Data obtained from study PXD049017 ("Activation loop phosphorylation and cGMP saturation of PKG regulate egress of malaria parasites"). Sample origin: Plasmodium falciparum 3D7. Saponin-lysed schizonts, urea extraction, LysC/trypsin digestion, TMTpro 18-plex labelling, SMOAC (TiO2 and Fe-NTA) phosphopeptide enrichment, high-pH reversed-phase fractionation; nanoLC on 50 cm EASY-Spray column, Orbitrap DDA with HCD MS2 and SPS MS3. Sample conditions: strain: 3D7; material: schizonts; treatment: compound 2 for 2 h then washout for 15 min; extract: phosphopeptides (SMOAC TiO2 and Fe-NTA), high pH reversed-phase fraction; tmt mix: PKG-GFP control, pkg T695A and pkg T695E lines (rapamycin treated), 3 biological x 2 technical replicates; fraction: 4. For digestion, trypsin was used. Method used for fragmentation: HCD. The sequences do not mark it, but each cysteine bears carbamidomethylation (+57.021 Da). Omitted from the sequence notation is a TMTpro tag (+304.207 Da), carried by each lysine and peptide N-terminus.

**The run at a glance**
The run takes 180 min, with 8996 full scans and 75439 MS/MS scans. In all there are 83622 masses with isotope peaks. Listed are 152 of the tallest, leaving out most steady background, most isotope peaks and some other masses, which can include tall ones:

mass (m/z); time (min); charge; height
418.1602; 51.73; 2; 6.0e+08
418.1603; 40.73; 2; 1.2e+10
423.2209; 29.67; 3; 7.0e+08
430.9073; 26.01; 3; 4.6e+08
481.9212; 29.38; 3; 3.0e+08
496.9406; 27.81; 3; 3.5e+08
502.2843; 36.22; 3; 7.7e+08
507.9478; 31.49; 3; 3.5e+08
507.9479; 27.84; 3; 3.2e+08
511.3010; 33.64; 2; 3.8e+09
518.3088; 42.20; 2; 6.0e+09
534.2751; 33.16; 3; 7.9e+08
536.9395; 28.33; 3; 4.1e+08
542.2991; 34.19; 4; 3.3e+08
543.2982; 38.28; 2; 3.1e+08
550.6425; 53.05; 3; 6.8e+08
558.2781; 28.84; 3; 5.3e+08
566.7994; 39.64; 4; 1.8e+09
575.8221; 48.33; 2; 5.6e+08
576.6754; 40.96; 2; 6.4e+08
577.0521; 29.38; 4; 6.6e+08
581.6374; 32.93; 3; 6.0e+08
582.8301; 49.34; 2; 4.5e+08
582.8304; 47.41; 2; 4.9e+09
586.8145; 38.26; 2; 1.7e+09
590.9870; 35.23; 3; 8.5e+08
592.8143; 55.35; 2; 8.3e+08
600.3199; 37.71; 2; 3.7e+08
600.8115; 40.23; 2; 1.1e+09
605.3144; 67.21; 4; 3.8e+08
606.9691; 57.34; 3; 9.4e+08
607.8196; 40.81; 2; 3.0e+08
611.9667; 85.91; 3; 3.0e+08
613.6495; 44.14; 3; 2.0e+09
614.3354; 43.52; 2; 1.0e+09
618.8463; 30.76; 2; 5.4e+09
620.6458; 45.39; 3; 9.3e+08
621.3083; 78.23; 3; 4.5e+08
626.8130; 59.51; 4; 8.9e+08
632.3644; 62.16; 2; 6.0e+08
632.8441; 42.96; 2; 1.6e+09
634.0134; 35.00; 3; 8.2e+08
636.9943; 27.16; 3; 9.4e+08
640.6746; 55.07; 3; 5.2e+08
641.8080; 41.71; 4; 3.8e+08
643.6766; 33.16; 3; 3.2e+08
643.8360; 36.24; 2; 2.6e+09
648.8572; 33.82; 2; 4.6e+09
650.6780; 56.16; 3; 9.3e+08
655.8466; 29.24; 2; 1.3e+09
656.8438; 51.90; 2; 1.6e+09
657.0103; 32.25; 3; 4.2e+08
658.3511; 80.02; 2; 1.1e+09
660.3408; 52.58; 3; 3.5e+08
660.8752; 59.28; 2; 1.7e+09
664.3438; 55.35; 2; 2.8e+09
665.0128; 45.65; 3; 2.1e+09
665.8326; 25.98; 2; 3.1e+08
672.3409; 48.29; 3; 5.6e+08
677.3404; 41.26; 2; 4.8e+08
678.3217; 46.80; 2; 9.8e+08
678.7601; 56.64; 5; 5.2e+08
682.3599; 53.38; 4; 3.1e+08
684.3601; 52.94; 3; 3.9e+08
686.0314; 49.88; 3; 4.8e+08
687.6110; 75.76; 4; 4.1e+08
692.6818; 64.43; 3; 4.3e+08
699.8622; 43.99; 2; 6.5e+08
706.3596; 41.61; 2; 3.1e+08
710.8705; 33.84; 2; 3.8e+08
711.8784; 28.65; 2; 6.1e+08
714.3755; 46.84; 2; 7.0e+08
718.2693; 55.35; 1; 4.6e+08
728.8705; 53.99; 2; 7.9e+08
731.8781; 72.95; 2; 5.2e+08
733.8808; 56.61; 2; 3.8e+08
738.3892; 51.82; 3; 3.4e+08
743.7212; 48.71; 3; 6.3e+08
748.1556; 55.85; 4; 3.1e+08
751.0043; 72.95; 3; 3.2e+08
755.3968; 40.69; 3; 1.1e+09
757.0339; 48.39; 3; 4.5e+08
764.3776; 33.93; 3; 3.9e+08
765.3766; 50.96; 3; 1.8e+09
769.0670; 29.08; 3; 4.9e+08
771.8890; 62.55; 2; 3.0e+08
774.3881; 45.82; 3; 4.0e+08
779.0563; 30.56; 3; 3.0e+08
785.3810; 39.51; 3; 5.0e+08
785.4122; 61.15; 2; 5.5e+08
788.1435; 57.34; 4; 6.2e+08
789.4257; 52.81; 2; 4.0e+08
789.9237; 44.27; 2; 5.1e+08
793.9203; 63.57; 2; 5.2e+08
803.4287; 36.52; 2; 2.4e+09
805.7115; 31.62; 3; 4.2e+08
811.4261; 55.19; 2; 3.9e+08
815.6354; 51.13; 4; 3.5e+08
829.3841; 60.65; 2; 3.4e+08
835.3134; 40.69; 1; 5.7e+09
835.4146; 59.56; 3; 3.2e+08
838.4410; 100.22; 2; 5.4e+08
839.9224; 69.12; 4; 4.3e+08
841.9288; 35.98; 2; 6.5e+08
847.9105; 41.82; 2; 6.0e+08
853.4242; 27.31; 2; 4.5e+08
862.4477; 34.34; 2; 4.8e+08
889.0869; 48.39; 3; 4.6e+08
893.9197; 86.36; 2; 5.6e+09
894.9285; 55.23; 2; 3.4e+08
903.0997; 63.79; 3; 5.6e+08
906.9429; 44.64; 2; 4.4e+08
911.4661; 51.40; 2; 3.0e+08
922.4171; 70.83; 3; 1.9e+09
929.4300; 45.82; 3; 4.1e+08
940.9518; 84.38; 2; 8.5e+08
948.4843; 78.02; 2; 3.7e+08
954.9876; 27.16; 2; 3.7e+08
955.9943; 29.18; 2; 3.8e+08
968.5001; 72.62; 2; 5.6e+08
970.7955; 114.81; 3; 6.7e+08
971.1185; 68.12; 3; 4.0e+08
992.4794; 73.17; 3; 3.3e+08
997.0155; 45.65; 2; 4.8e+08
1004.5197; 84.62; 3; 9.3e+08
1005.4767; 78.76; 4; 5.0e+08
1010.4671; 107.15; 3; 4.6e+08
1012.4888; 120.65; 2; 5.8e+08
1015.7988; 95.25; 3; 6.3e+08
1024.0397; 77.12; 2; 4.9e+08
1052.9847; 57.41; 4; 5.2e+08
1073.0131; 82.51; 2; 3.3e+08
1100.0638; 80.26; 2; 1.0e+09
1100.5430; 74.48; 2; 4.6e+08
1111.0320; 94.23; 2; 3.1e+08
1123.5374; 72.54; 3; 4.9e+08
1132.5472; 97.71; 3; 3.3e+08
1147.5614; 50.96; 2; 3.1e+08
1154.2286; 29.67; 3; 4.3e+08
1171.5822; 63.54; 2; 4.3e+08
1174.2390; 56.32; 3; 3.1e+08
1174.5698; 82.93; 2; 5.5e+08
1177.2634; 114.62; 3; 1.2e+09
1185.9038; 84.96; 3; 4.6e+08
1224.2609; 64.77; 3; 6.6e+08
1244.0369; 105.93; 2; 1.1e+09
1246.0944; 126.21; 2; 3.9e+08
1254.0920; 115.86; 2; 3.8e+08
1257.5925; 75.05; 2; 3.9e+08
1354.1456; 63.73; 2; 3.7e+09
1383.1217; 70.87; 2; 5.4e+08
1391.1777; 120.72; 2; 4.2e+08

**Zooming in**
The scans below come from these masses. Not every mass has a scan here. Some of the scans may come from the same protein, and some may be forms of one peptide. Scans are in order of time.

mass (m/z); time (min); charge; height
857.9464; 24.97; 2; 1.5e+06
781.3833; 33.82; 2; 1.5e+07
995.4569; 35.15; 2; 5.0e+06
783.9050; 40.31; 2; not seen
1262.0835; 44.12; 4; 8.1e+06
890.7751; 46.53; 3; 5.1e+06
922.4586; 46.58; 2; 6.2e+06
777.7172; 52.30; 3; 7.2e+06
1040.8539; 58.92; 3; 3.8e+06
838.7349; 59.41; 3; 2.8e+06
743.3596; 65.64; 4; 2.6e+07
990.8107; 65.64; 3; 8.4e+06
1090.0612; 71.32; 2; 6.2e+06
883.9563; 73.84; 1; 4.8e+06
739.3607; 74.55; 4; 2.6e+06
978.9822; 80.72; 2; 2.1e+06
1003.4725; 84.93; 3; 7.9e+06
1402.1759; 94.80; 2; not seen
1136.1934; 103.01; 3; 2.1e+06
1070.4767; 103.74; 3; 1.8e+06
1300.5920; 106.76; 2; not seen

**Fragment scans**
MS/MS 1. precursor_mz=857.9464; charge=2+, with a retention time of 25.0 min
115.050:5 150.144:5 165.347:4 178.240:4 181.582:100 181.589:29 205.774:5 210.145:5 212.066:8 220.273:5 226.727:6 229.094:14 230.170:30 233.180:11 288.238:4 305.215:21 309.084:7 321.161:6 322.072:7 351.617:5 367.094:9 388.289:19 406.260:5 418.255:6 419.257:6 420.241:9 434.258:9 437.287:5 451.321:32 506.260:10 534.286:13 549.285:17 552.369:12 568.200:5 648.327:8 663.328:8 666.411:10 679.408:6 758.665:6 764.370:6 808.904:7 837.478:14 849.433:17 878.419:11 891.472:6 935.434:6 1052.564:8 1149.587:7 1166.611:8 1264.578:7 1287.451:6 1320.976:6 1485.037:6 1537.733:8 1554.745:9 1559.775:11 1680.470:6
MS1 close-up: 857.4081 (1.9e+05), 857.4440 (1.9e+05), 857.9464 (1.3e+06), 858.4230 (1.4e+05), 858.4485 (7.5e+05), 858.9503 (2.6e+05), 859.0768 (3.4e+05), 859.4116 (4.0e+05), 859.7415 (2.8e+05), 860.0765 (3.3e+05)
Candidates, best first: {"EDNTNGNNTK": "confident"}
Fragment ions:
y1	451.32
cleaved tag	305.22
b2	549.29
precursor-NH3^2	849.43
y5	837.48
y2	552.37
b5	878.42
y3	666.41
b1	434.26
y8	1166.61
y7	1052.56
b3	663.33
b9	1264.58
y8-NH3	1149.59
b4	764.37
b6	935.43
a1	406.26

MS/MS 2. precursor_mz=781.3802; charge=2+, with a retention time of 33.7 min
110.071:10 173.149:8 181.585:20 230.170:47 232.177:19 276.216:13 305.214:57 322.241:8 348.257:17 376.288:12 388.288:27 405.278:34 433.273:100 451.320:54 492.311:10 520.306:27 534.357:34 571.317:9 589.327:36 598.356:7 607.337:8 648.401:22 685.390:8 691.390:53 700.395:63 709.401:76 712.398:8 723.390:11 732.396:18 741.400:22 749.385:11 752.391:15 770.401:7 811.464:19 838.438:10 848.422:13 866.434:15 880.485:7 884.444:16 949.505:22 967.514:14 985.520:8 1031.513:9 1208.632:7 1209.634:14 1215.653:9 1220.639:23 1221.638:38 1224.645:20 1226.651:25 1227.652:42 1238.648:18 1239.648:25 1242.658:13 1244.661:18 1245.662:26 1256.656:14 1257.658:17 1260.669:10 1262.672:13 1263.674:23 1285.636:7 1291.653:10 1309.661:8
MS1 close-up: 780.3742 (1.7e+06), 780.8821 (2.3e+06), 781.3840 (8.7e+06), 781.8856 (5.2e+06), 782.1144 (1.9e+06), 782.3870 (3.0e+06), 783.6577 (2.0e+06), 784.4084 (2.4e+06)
Candidates, best first: {"QSS[Phospho]YNM[Oxidation]K": "confident"}
Fragment ions:
b1	433.27
cleaved tag	305.21
y1	451.32
b3-H3PO4	589.33
y2-CH4SO	534.36
a1	405.28
b2	520.31
y3-CH4SO	648.40
y4-CH4SO	811.46
precursor-H3PO4^2	732.40
b5-H3PO4	866.43
b4-H3PO4	752.39
precursor-CH4SO^2	749.39
a2	492.31
y6-H3PO4	1031.51
y3	712.40
y2	598.36

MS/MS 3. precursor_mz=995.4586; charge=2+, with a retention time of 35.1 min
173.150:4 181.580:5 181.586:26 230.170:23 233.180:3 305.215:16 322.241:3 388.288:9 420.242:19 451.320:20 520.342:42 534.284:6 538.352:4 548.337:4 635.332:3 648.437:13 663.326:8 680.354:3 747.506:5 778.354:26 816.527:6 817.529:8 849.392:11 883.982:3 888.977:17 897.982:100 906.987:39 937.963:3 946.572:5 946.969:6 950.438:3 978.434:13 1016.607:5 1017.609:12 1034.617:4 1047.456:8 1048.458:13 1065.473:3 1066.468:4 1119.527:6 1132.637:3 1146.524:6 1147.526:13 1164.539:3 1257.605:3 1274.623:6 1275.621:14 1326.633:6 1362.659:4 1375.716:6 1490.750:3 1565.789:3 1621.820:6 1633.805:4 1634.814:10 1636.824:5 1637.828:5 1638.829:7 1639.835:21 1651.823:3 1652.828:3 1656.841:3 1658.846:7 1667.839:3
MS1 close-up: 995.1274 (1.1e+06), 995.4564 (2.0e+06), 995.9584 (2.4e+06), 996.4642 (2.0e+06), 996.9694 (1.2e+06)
Candidates, best first: unidentified

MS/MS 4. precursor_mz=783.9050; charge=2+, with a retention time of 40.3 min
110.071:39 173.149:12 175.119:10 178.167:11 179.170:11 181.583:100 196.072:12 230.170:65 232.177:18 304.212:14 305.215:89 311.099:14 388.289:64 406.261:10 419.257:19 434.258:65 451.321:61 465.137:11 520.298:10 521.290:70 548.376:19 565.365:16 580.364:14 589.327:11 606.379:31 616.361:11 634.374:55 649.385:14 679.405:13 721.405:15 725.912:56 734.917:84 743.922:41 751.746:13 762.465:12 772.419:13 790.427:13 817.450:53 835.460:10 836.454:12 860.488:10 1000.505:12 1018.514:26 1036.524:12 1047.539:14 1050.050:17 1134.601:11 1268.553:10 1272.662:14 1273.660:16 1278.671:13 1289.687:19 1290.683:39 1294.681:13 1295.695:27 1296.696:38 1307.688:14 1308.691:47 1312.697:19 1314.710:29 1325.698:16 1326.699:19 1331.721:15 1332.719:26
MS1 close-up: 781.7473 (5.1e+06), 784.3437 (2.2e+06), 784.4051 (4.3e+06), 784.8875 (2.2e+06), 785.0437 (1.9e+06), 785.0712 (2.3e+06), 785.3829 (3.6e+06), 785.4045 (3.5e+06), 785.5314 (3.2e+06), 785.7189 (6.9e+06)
Candidates, best first: {"ESISS[Phospho]NNK": "probable"}
Fragment ions:
cleaved tag	305.22
precursor-H3PO4^2	734.92
b2	521.29
b1	434.26
y1	451.32
b3	634.37
a3	606.38
b7-H3PO4	1018.51
y2	565.37
b4	721.41
y3	679.41
b5-H3PO4	790.43
b3-H2O	616.36
y5-H3PO4	835.46
a1	406.26

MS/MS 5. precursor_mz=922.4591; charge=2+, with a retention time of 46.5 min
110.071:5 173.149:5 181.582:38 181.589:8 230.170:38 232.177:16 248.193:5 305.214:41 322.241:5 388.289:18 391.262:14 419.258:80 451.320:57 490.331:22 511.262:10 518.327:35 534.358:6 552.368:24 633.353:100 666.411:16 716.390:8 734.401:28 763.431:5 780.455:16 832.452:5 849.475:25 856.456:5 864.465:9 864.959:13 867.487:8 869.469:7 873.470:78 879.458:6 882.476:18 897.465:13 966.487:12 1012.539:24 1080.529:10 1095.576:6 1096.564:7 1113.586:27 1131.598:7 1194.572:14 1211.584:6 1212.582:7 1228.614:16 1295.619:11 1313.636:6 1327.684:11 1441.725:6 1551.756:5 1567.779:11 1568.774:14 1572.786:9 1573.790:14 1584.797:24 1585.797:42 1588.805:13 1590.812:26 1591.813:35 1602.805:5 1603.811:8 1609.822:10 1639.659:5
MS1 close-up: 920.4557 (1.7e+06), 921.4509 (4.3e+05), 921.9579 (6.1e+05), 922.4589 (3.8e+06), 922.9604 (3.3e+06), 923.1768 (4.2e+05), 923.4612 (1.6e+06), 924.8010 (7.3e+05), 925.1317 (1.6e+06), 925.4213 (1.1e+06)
Candidates, best first: {"NVDTYS[Phospho]NNTK": "confident"}
Fragment ions:
b3	633.35
b1	419.26
precursor-H3PO4^2	873.47
y1	451.32
cleaved tag	305.21
b2	518.33
b4	734.40
y7-H3PO4	1113.59
y5-H3PO4	849.48
y2	552.37
y6-H3PO4	1012.54
a2	490.33
y3	666.41
y4	780.46
y8-H3PO4	1228.61
b8-H3PO4	1194.57
a1	391.26
b5	897.47
b6-H3PO4	966.49
b9-H3PO4	1295.62
y9-H3PO4	1327.68
b7-H3PO4	1080.53
b4-H2O	716.39
a5	869.47
b5-H2O	879.46
y2-H2O	534.36
y4-NH3	763.43

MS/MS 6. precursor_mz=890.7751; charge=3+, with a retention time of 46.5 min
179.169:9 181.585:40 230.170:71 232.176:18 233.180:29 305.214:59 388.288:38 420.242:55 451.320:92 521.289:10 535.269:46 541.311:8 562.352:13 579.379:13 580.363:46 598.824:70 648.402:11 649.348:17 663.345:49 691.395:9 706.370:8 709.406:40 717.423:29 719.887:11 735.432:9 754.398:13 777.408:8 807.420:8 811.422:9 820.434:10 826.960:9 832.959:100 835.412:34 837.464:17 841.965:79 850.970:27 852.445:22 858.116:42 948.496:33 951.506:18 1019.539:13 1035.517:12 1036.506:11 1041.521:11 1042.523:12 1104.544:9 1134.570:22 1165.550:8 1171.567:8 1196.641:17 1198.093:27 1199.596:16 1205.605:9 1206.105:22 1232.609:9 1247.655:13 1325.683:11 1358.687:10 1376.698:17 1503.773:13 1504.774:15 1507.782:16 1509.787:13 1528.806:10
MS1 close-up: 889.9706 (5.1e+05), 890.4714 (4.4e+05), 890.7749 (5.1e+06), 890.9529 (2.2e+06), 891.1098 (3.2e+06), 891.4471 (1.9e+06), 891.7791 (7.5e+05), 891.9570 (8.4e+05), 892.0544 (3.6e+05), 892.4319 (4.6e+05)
Candidates, best first: {"DDKNDEIS[Phospho]NNQEEK": "confident"}
Fragment ions:
y1	451.32
b5^2	598.82
cleaved tag	305.21
b1	420.24
b6^2	663.35
y2	580.36
b2	535.27
precursor-H3PO4^3	858.12
y3	709.41
y7-H3PO4	1134.57
y5	951.51
b5	1196.64
y9-H3PO4	1376.70
y4	837.46
b8-H3PO4	1507.78
y2-H2O	562.35
y12-H3PO4^2	1019.54
b8-H3PO4^2	754.40
y8-H3PO4	1247.66
b6	1325.68
b7^2	719.89
y4-NH3	820.43
y3-H2O	691.40
b9-H3PO4^2	811.42
internal DKND	777.41
b4^2	541.31

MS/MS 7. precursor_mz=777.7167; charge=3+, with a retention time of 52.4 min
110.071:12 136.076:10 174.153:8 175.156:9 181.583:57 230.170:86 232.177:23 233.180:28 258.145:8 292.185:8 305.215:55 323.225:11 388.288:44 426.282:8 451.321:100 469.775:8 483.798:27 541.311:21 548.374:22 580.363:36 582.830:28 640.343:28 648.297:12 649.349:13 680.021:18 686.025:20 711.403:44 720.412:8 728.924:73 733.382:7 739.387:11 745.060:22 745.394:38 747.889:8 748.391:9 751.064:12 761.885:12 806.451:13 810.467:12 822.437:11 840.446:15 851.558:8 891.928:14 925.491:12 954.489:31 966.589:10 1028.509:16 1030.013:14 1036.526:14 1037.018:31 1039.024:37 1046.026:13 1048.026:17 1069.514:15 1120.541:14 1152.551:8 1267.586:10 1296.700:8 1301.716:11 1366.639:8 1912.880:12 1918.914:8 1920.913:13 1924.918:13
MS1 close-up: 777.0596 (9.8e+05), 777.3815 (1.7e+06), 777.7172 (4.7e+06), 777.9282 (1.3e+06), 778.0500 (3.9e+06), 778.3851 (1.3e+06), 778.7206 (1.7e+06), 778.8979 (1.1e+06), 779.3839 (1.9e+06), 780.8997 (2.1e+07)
Candidates, best first: {"KNDDT[Phospho]DNEMEK": "confident"}
Fragment ions:
y1	451.32
cleaved tag	305.22
y3	711.40
precursor-H3PO4^3+i	745.39
y2	580.36
y5	954.49
b6-H3PO4^2	640.34
b5-H3PO4^2	582.83
b3^2	483.80
precursor-H3PO4^3	745.06
b4^2	541.31
y4	840.45
y6	1069.51
b10-H3PO4^2	891.93
b8-H3PO4^2	761.89
y4-H2O	822.44
b3	966.59
y8-H3PO4	1267.59
b2	851.56
y7-H3PO4	1152.55
b2^2	426.28

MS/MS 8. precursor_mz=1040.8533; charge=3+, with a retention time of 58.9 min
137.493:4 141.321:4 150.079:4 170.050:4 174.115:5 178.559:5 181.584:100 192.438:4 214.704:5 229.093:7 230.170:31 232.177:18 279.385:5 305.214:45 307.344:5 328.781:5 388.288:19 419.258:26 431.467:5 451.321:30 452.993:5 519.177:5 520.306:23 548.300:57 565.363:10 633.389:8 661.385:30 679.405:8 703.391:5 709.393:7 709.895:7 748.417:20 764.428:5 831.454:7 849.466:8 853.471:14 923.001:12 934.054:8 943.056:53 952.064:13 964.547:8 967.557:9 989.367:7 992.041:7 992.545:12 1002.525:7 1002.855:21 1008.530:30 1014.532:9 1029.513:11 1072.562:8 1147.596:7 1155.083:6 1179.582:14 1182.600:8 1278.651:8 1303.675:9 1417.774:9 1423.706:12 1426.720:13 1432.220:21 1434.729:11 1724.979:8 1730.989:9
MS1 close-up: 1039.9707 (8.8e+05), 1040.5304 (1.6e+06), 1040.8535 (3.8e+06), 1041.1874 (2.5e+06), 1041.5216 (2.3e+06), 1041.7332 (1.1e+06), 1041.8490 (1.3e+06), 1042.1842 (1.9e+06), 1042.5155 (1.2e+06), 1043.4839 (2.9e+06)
Relative to scan 4, the neutral mass is about 1553.74 Da heavier. The peaks in common include scan 4's y1, y2 and y3.
Candidates, best first: {"NEISTTNDVNNVPRES[Phospho]ISSNNK": "probable"}
Fragment ions:
b2	548.30
cleaved tag	305.21
b3	661.39
y1	451.32
b1	419.26
a2	520.31
b4	748.42
b8	1179.58
y5	853.47
y2	565.36
y10-H3PO4	1417.77
b5	849.47
y3	679.41
b9	1278.65
a3	633.39
y10-H3PO4^2+i	709.90
b5-H2O	831.45
y10-H3PO4^2	709.39

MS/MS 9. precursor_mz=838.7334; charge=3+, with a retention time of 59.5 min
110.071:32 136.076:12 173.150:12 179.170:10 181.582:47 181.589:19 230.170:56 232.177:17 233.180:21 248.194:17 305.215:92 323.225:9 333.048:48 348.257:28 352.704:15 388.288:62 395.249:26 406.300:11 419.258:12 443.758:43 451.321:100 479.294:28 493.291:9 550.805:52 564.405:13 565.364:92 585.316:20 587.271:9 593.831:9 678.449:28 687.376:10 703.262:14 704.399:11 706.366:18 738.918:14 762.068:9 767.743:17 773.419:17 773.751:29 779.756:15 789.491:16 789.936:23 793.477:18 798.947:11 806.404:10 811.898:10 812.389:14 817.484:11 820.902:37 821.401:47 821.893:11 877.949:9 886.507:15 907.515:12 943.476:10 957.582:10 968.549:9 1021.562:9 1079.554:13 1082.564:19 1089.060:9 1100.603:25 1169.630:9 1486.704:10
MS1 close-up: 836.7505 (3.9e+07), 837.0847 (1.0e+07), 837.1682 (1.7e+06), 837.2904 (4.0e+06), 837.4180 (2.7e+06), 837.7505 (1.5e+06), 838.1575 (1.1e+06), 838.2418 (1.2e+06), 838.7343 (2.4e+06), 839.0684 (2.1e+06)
Candidates, best first: {"RENIS[Phospho]VDS[Phospho]QNNDINK": "confident"}
Fragment ions:
y1	451.32
y2	565.36
cleaved tag	305.22
b7-H3PO4^2	550.81
b5-H3PO4^2	443.76
y3	678.45
b7-H3PO4	1100.60
y4	793.48
a4	789.49
b3^2	352.70
b5-H3PO4	886.51
y5	907.52
b4	817.48
b3	704.40
b3-NH3	687.38
b6-H3PO4^2	493.29
y6	1021.56

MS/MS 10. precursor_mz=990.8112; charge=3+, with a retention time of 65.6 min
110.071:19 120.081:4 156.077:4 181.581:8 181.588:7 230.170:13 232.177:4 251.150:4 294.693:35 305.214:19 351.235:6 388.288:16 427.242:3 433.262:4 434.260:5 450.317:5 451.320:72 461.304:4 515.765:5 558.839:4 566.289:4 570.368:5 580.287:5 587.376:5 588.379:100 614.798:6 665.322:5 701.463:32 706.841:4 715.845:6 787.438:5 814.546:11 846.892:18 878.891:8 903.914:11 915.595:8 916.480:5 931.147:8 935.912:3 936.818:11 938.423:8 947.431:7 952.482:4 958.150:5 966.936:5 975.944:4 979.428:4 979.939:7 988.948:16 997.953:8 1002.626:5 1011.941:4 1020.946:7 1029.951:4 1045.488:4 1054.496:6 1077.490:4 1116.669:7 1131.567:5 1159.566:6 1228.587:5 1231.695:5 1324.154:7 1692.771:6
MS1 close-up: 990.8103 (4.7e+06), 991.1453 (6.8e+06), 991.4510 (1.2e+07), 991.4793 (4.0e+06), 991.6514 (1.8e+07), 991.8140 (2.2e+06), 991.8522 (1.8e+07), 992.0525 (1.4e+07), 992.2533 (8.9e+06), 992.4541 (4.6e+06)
Candidates, best first: {"M[Oxidation]RNEENES[Phospho]TTFDNSTLIHK": "possible", "M[Oxidation]RNEENEST[Phospho]TFDNSTLIHK": "unlikely", "M[Oxidation]RNEENESTT[Phospho]FDNSTLIHK": "unlikely"}
The site of the modification is ambiguous.
Fragment ions under the best match:
y2	588.38
y1	451.32
y2^2	294.69
y3	701.46
cleaved tag	305.21
imm. H	110.07
y4	814.55
b12-H3PO4^2	878.89
y5	915.60
y7	1116.67
y3^2	351.24
b7-CH4SO	1159.57
y8	1231.70
b5-CH4SO	916.48
y6	1002.63
precursor-H3PO4^3	958.15
y2-H2O	570.37
b4-CH4SO	787.44
imm. F	120.08
y7^2	558.84
b15-H3PO4^2	1029.95
internal IH	251.15
b14-H3PO4^2	979.43
b6-NH3	1077.49
b13-H3PO4^2	935.91

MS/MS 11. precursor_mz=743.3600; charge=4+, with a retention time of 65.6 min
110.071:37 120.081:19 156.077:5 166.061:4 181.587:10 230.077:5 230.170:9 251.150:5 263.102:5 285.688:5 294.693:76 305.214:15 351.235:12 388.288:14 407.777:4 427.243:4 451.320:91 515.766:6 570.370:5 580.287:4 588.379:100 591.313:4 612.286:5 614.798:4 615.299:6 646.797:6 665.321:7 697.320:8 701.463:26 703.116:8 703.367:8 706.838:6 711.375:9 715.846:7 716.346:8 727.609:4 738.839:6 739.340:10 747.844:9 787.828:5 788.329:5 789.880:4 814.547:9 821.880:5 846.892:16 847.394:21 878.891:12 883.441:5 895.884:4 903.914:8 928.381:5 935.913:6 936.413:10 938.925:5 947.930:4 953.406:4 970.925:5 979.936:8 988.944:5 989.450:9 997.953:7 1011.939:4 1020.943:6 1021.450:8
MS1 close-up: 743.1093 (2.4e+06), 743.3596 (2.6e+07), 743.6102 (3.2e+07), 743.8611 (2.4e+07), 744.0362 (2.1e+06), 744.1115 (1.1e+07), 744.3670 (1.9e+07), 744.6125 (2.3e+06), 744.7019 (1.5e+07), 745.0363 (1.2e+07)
Candidates, best first: {"M[Oxidation]RNEENES[Phospho]TTFDNSTLIHK": "probable", "M[Oxidation]RNEENEST[Phospho]TFDNSTLIHK": "unlikely"}
The site of the modification is ambiguous.
Fragment ions under the best match:
y2	588.38
y1	451.32
y2^2	294.69
imm. H	110.07
y3	701.46
imm. F	120.08
cleaved tag	305.21
y3^2	351.24
b12-H3PO4^2	878.89
b13-H3PO4^2+i	936.41
b10-H3PO4^2	747.84
y4	814.55
b9-H3PO4^2	697.32
b13-H3PO4^2	935.91
b8-H3PO4^2	646.80
b7^2	612.29
b10-H2O^2+i	788.33
internal FD	263.10
internal DN	230.08
internal IH	251.15
y2-H2O	570.37
b10-H2O^2	787.83
y4^2	407.78

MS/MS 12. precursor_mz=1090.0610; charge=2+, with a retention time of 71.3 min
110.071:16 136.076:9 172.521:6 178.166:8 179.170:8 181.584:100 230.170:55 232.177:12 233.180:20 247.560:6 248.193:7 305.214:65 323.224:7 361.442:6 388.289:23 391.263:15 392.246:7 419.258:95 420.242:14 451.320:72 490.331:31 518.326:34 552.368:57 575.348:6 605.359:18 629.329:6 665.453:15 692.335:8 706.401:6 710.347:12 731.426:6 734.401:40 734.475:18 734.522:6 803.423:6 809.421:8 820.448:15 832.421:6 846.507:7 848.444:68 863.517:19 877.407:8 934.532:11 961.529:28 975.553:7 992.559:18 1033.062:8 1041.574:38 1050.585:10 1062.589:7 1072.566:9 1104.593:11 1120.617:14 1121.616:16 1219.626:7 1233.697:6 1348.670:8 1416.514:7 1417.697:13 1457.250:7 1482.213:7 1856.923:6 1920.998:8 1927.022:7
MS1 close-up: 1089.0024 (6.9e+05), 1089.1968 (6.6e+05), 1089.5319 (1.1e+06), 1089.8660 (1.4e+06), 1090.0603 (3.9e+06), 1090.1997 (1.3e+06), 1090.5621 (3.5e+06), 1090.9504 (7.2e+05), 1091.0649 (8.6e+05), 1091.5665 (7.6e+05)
Candidates, best first: {"NVSENIQEES[Phospho]ITK": "confident"}
Fragment ions:
b1	419.26
y1	451.32
b5	848.44
cleaved tag	305.21
y2	552.37
b4	734.40
b2	518.33
a2	490.33
b6	961.53
y5-H3PO4	863.52
b3	605.36
y4-H3PO4	734.48
y6-H3PO4	992.56
y7-H3PO4+i	1121.62
a5	820.45
y3	665.45
a1	391.26
y7-H3PO4	1120.62
b7-NH3	1072.57
a4	706.40
y8-H3PO4	1233.70

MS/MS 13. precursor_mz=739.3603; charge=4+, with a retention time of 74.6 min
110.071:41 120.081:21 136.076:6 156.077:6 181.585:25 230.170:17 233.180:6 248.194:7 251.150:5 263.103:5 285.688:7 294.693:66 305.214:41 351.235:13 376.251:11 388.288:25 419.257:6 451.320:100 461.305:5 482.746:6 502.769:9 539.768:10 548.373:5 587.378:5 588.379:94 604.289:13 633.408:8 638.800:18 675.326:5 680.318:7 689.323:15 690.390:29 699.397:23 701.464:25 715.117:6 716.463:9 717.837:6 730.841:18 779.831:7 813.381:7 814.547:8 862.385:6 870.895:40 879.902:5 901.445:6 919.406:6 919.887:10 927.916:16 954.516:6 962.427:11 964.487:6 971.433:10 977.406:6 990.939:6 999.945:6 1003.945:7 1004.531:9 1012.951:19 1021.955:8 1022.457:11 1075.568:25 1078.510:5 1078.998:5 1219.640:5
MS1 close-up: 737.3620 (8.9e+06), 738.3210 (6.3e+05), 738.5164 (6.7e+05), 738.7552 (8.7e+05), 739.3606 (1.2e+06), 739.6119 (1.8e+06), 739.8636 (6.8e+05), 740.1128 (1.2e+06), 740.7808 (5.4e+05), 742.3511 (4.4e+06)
Against scan 11, this peptide measures about 16.00 Da lighter. Recurring here: that scan's y1, y2, y2^2, y3, y3^2 and y4. Shifted by that mass, divided by the ion's charge: scan 11's b7^2 to 604.29.
Candidates, best first: {"MRNEENES[Phospho]TTFDNSTLIHK": "probable"}
Fragment ions:
y1	451.32
y2	588.38
y2^2	294.69
cleaved tag	305.21
imm. H	110.07
b12-H3PO4^2	870.90
y3	701.46
imm. F	120.08
b8-H3PO4^2	638.80
b13-H3PO4^2	927.92
b9-H3PO4^2	689.32
y3^2	351.24
b7^2	604.29
b15-H3PO4^2+i	1022.46
b14-H3PO4^2	971.43
b6^2	539.77
b12^2	919.89
b15-H3PO4^2	1021.96
y4	814.55
b11-H3PO4^2	813.38
b10-H2O^2	779.83
b5^2	482.75
b5	964.49
internal IH	251.15
internal FD	263.10

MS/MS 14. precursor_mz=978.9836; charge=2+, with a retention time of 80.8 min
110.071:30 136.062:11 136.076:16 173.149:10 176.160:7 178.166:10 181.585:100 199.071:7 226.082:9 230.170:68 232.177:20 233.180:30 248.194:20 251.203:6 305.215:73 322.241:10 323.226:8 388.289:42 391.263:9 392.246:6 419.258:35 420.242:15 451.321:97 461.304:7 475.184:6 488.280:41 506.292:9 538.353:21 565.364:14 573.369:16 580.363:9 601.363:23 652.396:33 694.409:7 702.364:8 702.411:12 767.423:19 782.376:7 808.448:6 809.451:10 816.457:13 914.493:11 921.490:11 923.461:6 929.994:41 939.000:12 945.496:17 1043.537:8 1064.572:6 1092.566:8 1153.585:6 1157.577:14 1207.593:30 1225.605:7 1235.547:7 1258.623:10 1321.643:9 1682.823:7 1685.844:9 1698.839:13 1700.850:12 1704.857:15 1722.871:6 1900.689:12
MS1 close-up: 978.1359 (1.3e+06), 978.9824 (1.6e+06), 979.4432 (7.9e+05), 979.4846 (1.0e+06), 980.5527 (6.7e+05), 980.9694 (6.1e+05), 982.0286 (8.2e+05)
Candidates, best first: {"NS[Phospho]LTNEFDNSK": "confident"}
Fragment ions:
y1	451.32
cleaved tag	305.22
precursor-H3PO4^2	929.99
b2-H3PO4	488.28
b1	419.26
y3	652.40
b8-H3PO4	1207.59
b3-H3PO4	601.36
y2	538.35
y4	767.42
b6-H3PO4	945.50
y7	1157.58
b5-H3PO4	816.46
b4-H3PO4	702.41
y5	914.49
y8	1258.62
b9-H3PO4	1321.64
a1	391.26
b7-H3PO4	1092.57
y6	1043.54
b4-H2O	782.38

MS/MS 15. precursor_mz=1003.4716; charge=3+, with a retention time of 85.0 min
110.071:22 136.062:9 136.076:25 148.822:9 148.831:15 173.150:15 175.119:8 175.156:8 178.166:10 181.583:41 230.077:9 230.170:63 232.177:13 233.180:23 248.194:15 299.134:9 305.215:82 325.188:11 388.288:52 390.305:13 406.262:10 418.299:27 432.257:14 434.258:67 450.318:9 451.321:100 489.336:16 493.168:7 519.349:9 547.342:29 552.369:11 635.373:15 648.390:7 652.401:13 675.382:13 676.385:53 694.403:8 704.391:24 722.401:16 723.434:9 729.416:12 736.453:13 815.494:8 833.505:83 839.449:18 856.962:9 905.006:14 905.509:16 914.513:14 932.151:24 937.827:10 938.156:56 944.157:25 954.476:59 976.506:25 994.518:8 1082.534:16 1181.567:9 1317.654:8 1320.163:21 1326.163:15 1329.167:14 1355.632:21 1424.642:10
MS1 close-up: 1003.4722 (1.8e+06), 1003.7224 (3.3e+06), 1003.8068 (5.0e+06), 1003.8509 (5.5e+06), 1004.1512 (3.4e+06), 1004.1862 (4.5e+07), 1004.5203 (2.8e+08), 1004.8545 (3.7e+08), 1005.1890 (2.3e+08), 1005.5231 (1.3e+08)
Candidates, best first: {"EIEYDQSADSFS[Phospho]KSS[Phospho]DK": "possible", "EIEYDQSADS[Phospho]FSKSS[Phospho]DK": "unlikely", "EIEYDQSADSFS[Phospho]KS[Phospho]SDK": "unlikely", "EIEYDQSADS[Phospho]FSKS[Phospho]SDK": "unlikely"}
The site of the modification is ambiguous.
Fragment ions under the best match:
y1	451.32
cleaved tag	305.22
b1	434.26
b5	954.48
b3	676.39
b2	547.34
imm. Y	136.08
b9	1355.63
b4	839.45
b6	1082.53
y4-H3PO4	722.40
y3-H3PO4	635.37
a1	406.26
b10-H2O	1424.64
a2	519.35
a3	648.39

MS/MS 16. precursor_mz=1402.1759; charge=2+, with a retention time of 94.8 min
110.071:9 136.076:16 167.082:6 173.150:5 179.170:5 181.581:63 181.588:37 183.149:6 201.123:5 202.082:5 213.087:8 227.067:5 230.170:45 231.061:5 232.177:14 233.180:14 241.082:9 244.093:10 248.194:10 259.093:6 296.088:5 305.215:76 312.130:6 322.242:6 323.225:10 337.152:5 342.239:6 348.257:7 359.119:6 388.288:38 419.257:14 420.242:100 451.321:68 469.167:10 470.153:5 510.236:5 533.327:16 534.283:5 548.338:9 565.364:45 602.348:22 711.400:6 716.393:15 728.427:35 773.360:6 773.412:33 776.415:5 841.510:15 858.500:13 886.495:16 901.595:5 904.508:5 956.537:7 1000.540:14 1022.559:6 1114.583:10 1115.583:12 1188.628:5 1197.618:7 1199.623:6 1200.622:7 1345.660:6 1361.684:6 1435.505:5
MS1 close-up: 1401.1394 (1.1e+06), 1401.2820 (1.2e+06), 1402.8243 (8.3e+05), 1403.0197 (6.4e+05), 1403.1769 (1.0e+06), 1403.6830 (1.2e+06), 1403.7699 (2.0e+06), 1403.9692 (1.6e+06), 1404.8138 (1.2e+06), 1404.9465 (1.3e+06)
Candidates, best first: {"DLS[Phospho]NGLNNTYQNEDIYNK": "confident"}
Fragment ions:
b1	420.24
cleaved tag	305.22
y1	451.32
y2	565.36
y3	728.43
b5-H3PO4	773.41
b3-H3PO4	602.35
b2	533.33
b6-H3PO4	886.50
imm. Y	136.08
y4	841.51
b4-H3PO4	716.39
b7-H3PO4	1000.54
b8-H3PO4+i	1115.58
internal NE	244.09
b8-H3PO4	1114.58
y2-NH3	548.34
y5	956.54
y7+i	1200.62
y3-NH3	711.40
y7	1199.62
internal NED	359.12

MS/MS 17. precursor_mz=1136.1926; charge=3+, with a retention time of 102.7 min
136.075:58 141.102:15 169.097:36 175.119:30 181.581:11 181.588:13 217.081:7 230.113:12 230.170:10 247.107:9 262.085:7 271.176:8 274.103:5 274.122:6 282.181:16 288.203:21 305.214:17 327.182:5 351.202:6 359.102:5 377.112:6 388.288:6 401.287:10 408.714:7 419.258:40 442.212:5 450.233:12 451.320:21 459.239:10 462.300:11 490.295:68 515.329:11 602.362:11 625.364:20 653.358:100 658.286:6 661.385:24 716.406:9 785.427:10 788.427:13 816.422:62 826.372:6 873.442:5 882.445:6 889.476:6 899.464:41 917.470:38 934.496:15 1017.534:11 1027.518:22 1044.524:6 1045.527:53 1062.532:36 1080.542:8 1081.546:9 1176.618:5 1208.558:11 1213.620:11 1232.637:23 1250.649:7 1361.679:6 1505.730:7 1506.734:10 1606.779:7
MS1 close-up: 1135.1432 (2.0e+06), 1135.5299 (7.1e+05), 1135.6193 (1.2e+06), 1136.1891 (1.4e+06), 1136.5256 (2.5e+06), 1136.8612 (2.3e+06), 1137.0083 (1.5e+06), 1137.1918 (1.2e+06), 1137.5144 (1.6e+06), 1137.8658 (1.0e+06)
Candidates, best first: {"NAYYTQPALCTDTGSEGIYNS[Phospho]NSNIIR": "confident"}
Fragment ions:
b3	653.36
b2	490.30
b4	816.42
imm. Y	136.08
b6	1045.53
b5-H2O	899.46
b1	419.26
b5	917.47
internal PA	169.10
y9-H3PO4	1062.53
y1	175.12
y11-H3PO4	1232.64
b6-H2O	1027.52
y2	288.20
a3	625.36
cleaved tag	305.21
internal PAL	282.18
internal PA-CO	141.10
a4	788.43
internal TQ	230.11
a2	462.30
y5	602.36
a6	1017.53
b8	1213.62
y4	515.33
y14-H3PO4+i	1506.73
y7-H3PO4	785.43
y3	401.29
y6	716.41
y2-NH3	271.18
internal CT	262.09
internal TD	217.08
y14-H3PO4	1505.73
y15-H3PO4	1606.78
internal LC	274.12
internal PALCTD	658.29
a5	889.48
y12-H3PO4	1361.68
internal CTD	377.11
internal PALC	442.21
internal DTG	274.10
internal CTD-H2O	359.10

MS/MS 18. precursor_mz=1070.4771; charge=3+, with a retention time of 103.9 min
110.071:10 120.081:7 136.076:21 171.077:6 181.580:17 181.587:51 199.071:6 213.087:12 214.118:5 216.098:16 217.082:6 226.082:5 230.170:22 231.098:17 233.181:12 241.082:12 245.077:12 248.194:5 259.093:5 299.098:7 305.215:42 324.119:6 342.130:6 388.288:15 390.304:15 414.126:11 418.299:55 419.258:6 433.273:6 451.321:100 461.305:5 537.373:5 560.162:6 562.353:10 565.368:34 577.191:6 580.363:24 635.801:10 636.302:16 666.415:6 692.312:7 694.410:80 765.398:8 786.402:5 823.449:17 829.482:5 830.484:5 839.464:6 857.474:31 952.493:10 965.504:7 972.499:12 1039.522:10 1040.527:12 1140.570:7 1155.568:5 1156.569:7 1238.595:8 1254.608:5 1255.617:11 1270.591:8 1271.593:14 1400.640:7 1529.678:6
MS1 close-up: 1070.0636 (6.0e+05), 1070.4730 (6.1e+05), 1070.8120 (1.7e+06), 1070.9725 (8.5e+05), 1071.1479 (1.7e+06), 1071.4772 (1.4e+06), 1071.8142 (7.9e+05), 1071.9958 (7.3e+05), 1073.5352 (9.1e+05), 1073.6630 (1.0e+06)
Candidates, best first: {"LFEYDS[Phospho]NDEETEVNTSEENEK": "confident"}
Fragment ions:
y1	451.32
b3	694.41
b1	418.30
cleaved tag	305.22
b2	565.37
b4	857.47
y2	580.36
imm. Y	136.08
y4	823.45
internal ET	231.10
internal NT	216.10
a1	390.30
internal ET-H2O	213.09
internal EE-H2O	241.08
b5	972.50
y6+i	1040.53
internal DE	245.08
y6	1039.52
y2-H2O	562.35
y5	952.49
b8-H3PO4	1270.59
imm. F	120.08
b7-H3PO4+i	1156.57
y7	1140.57
b4-H2O	839.46
a3	666.42
internal SE	217.08
internal SE-H2O	199.07
y8	1254.61
internal EE	259.09
a4+i	830.48
a4	829.48
b7-H3PO4	1155.57
a2	537.37
internal VN	214.12

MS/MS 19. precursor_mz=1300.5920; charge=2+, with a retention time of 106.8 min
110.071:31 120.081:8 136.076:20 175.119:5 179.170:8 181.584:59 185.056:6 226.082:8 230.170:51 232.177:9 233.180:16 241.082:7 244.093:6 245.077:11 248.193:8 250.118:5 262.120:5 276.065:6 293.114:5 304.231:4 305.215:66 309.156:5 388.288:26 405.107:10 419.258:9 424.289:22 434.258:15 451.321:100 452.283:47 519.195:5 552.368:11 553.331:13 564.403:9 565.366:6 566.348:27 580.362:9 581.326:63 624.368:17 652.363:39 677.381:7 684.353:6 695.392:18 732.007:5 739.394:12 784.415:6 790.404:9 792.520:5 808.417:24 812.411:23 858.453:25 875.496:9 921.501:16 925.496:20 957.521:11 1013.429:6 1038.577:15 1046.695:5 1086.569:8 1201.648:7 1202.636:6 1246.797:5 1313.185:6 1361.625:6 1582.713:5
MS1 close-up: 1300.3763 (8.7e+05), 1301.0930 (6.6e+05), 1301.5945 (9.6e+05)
Candidates, best first: {"FEASS[Phospho]LGYCDEVYEDK": "probable"}
Fragment ions:
y1	451.32
cleaved tag	305.22
b2	581.33
b1	452.28
b3	652.36
y2	566.35
y4	858.45
b5-H3PO4	808.42
a1	424.29
imm. Y	136.08
y3	695.39
a3	624.37
b6-H3PO4	921.50
a2	553.33
b4	739.39
internal DE	245.08
y5	957.52
internal CDE	405.11
imm. F	120.08
y6	1086.57
y3-H2O	677.38
internal CD	276.07
y8	1361.63
internal YE	293.11

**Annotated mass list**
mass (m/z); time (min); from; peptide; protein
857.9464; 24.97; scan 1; EDNTNGNNTK; Uncharacterized protein (A0A5K1K933)
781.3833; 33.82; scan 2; QSS[Phospho]YNM[Oxidation]K; Uncharacterized protein (A0A5K1K933)
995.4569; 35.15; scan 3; no label; -
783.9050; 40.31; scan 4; ESISS[Phospho]NNK; DNA polymerase delta subunit 3 (C0H4G4)
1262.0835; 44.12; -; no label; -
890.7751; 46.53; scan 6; DDKNDEIS[Phospho]NNQEEK; Uncharacterized protein (A0A5K1K933)
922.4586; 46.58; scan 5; NVDTYS[Phospho]NNTK; DNA polymerase delta subunit 3 (C0H4G4)
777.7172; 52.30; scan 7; KNDDT[Phospho]DNEMEK; Uncharacterized protein (A0A5K1K933)
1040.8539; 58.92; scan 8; NEISTTNDVNNVPRES[Phospho]ISSNNK; DNA polymerase delta subunit 3 (C0H4G4)
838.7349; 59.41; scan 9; RENIS[Phospho]VDS[Phospho]QNNDINK; DNA polymerase delta subunit 3 (C0H4G4)
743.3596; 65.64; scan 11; M[Oxidation]RNEENES[Phospho]TTFDNSTLIHK (site uncertain); Uncharacterized protein (A0A5K1K933)
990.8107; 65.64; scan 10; M[Oxidation]RNEENES[Phospho]TTFDNSTLIHK (site uncertain); Uncharacterized protein (A0A5K1K933)
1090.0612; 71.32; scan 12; NVSENIQEES[Phospho]ITK; Uncharacterized protein (A0A5K1K933)
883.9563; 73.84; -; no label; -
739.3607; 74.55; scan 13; MRNEENES[Phospho]TTFDNSTLIHK; Uncharacterized protein (A0A5K1K933)
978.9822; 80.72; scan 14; NS[Phospho]LTNEFDNSK; Uncharacterized protein (A0A5K1K933)
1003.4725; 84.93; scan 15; EIEYDQSADSFS[Phospho]KSS[Phospho]DK (site uncertain); DNA polymerase delta subunit 3 (C0H4G4)
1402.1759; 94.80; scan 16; DLS[Phospho]NGLNNTYQNEDIYNK; Uncharacterized protein (A0A5K1K933)
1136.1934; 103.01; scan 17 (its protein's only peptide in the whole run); NAYYTQPALCTDTGSEGIYNS[Phospho]NSNIIR; Uncharacterized protein (Q8I4S3) (rests on one peptide)
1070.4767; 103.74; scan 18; LFEYDS[Phospho]NDEETEVNTSEENEK; DNA polymerase delta subunit 3 (C0H4G4)
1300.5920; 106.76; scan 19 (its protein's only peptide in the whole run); FEASS[Phospho]LGYCDEVYEDK; T-complex protein 1 subunit alpha (Q8II43) (rests on one peptide)

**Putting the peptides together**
- Scans 1, 2, 6, 7, 10, 11, 12, 13, 14 and 16: 8 peptides of Uncharacterized protein (PF3D7_1366300, A0A5K1K933). These scans cover residues 38-44, 386-399, 406-418, 3359-3368, 3536-3546, 3565-3583, 3858-3868 and 3874-3891 of its 4136 residues.
- Scans 4, 5, 8, 9, 15 and 18: 6 peptides of DNA polymerase delta subunit 3 (PF3D7_0527600, C0H4G4). These scans cover residues 223-232, 283-297, 326-342, 360-380 and 416-437 of its 455 residues.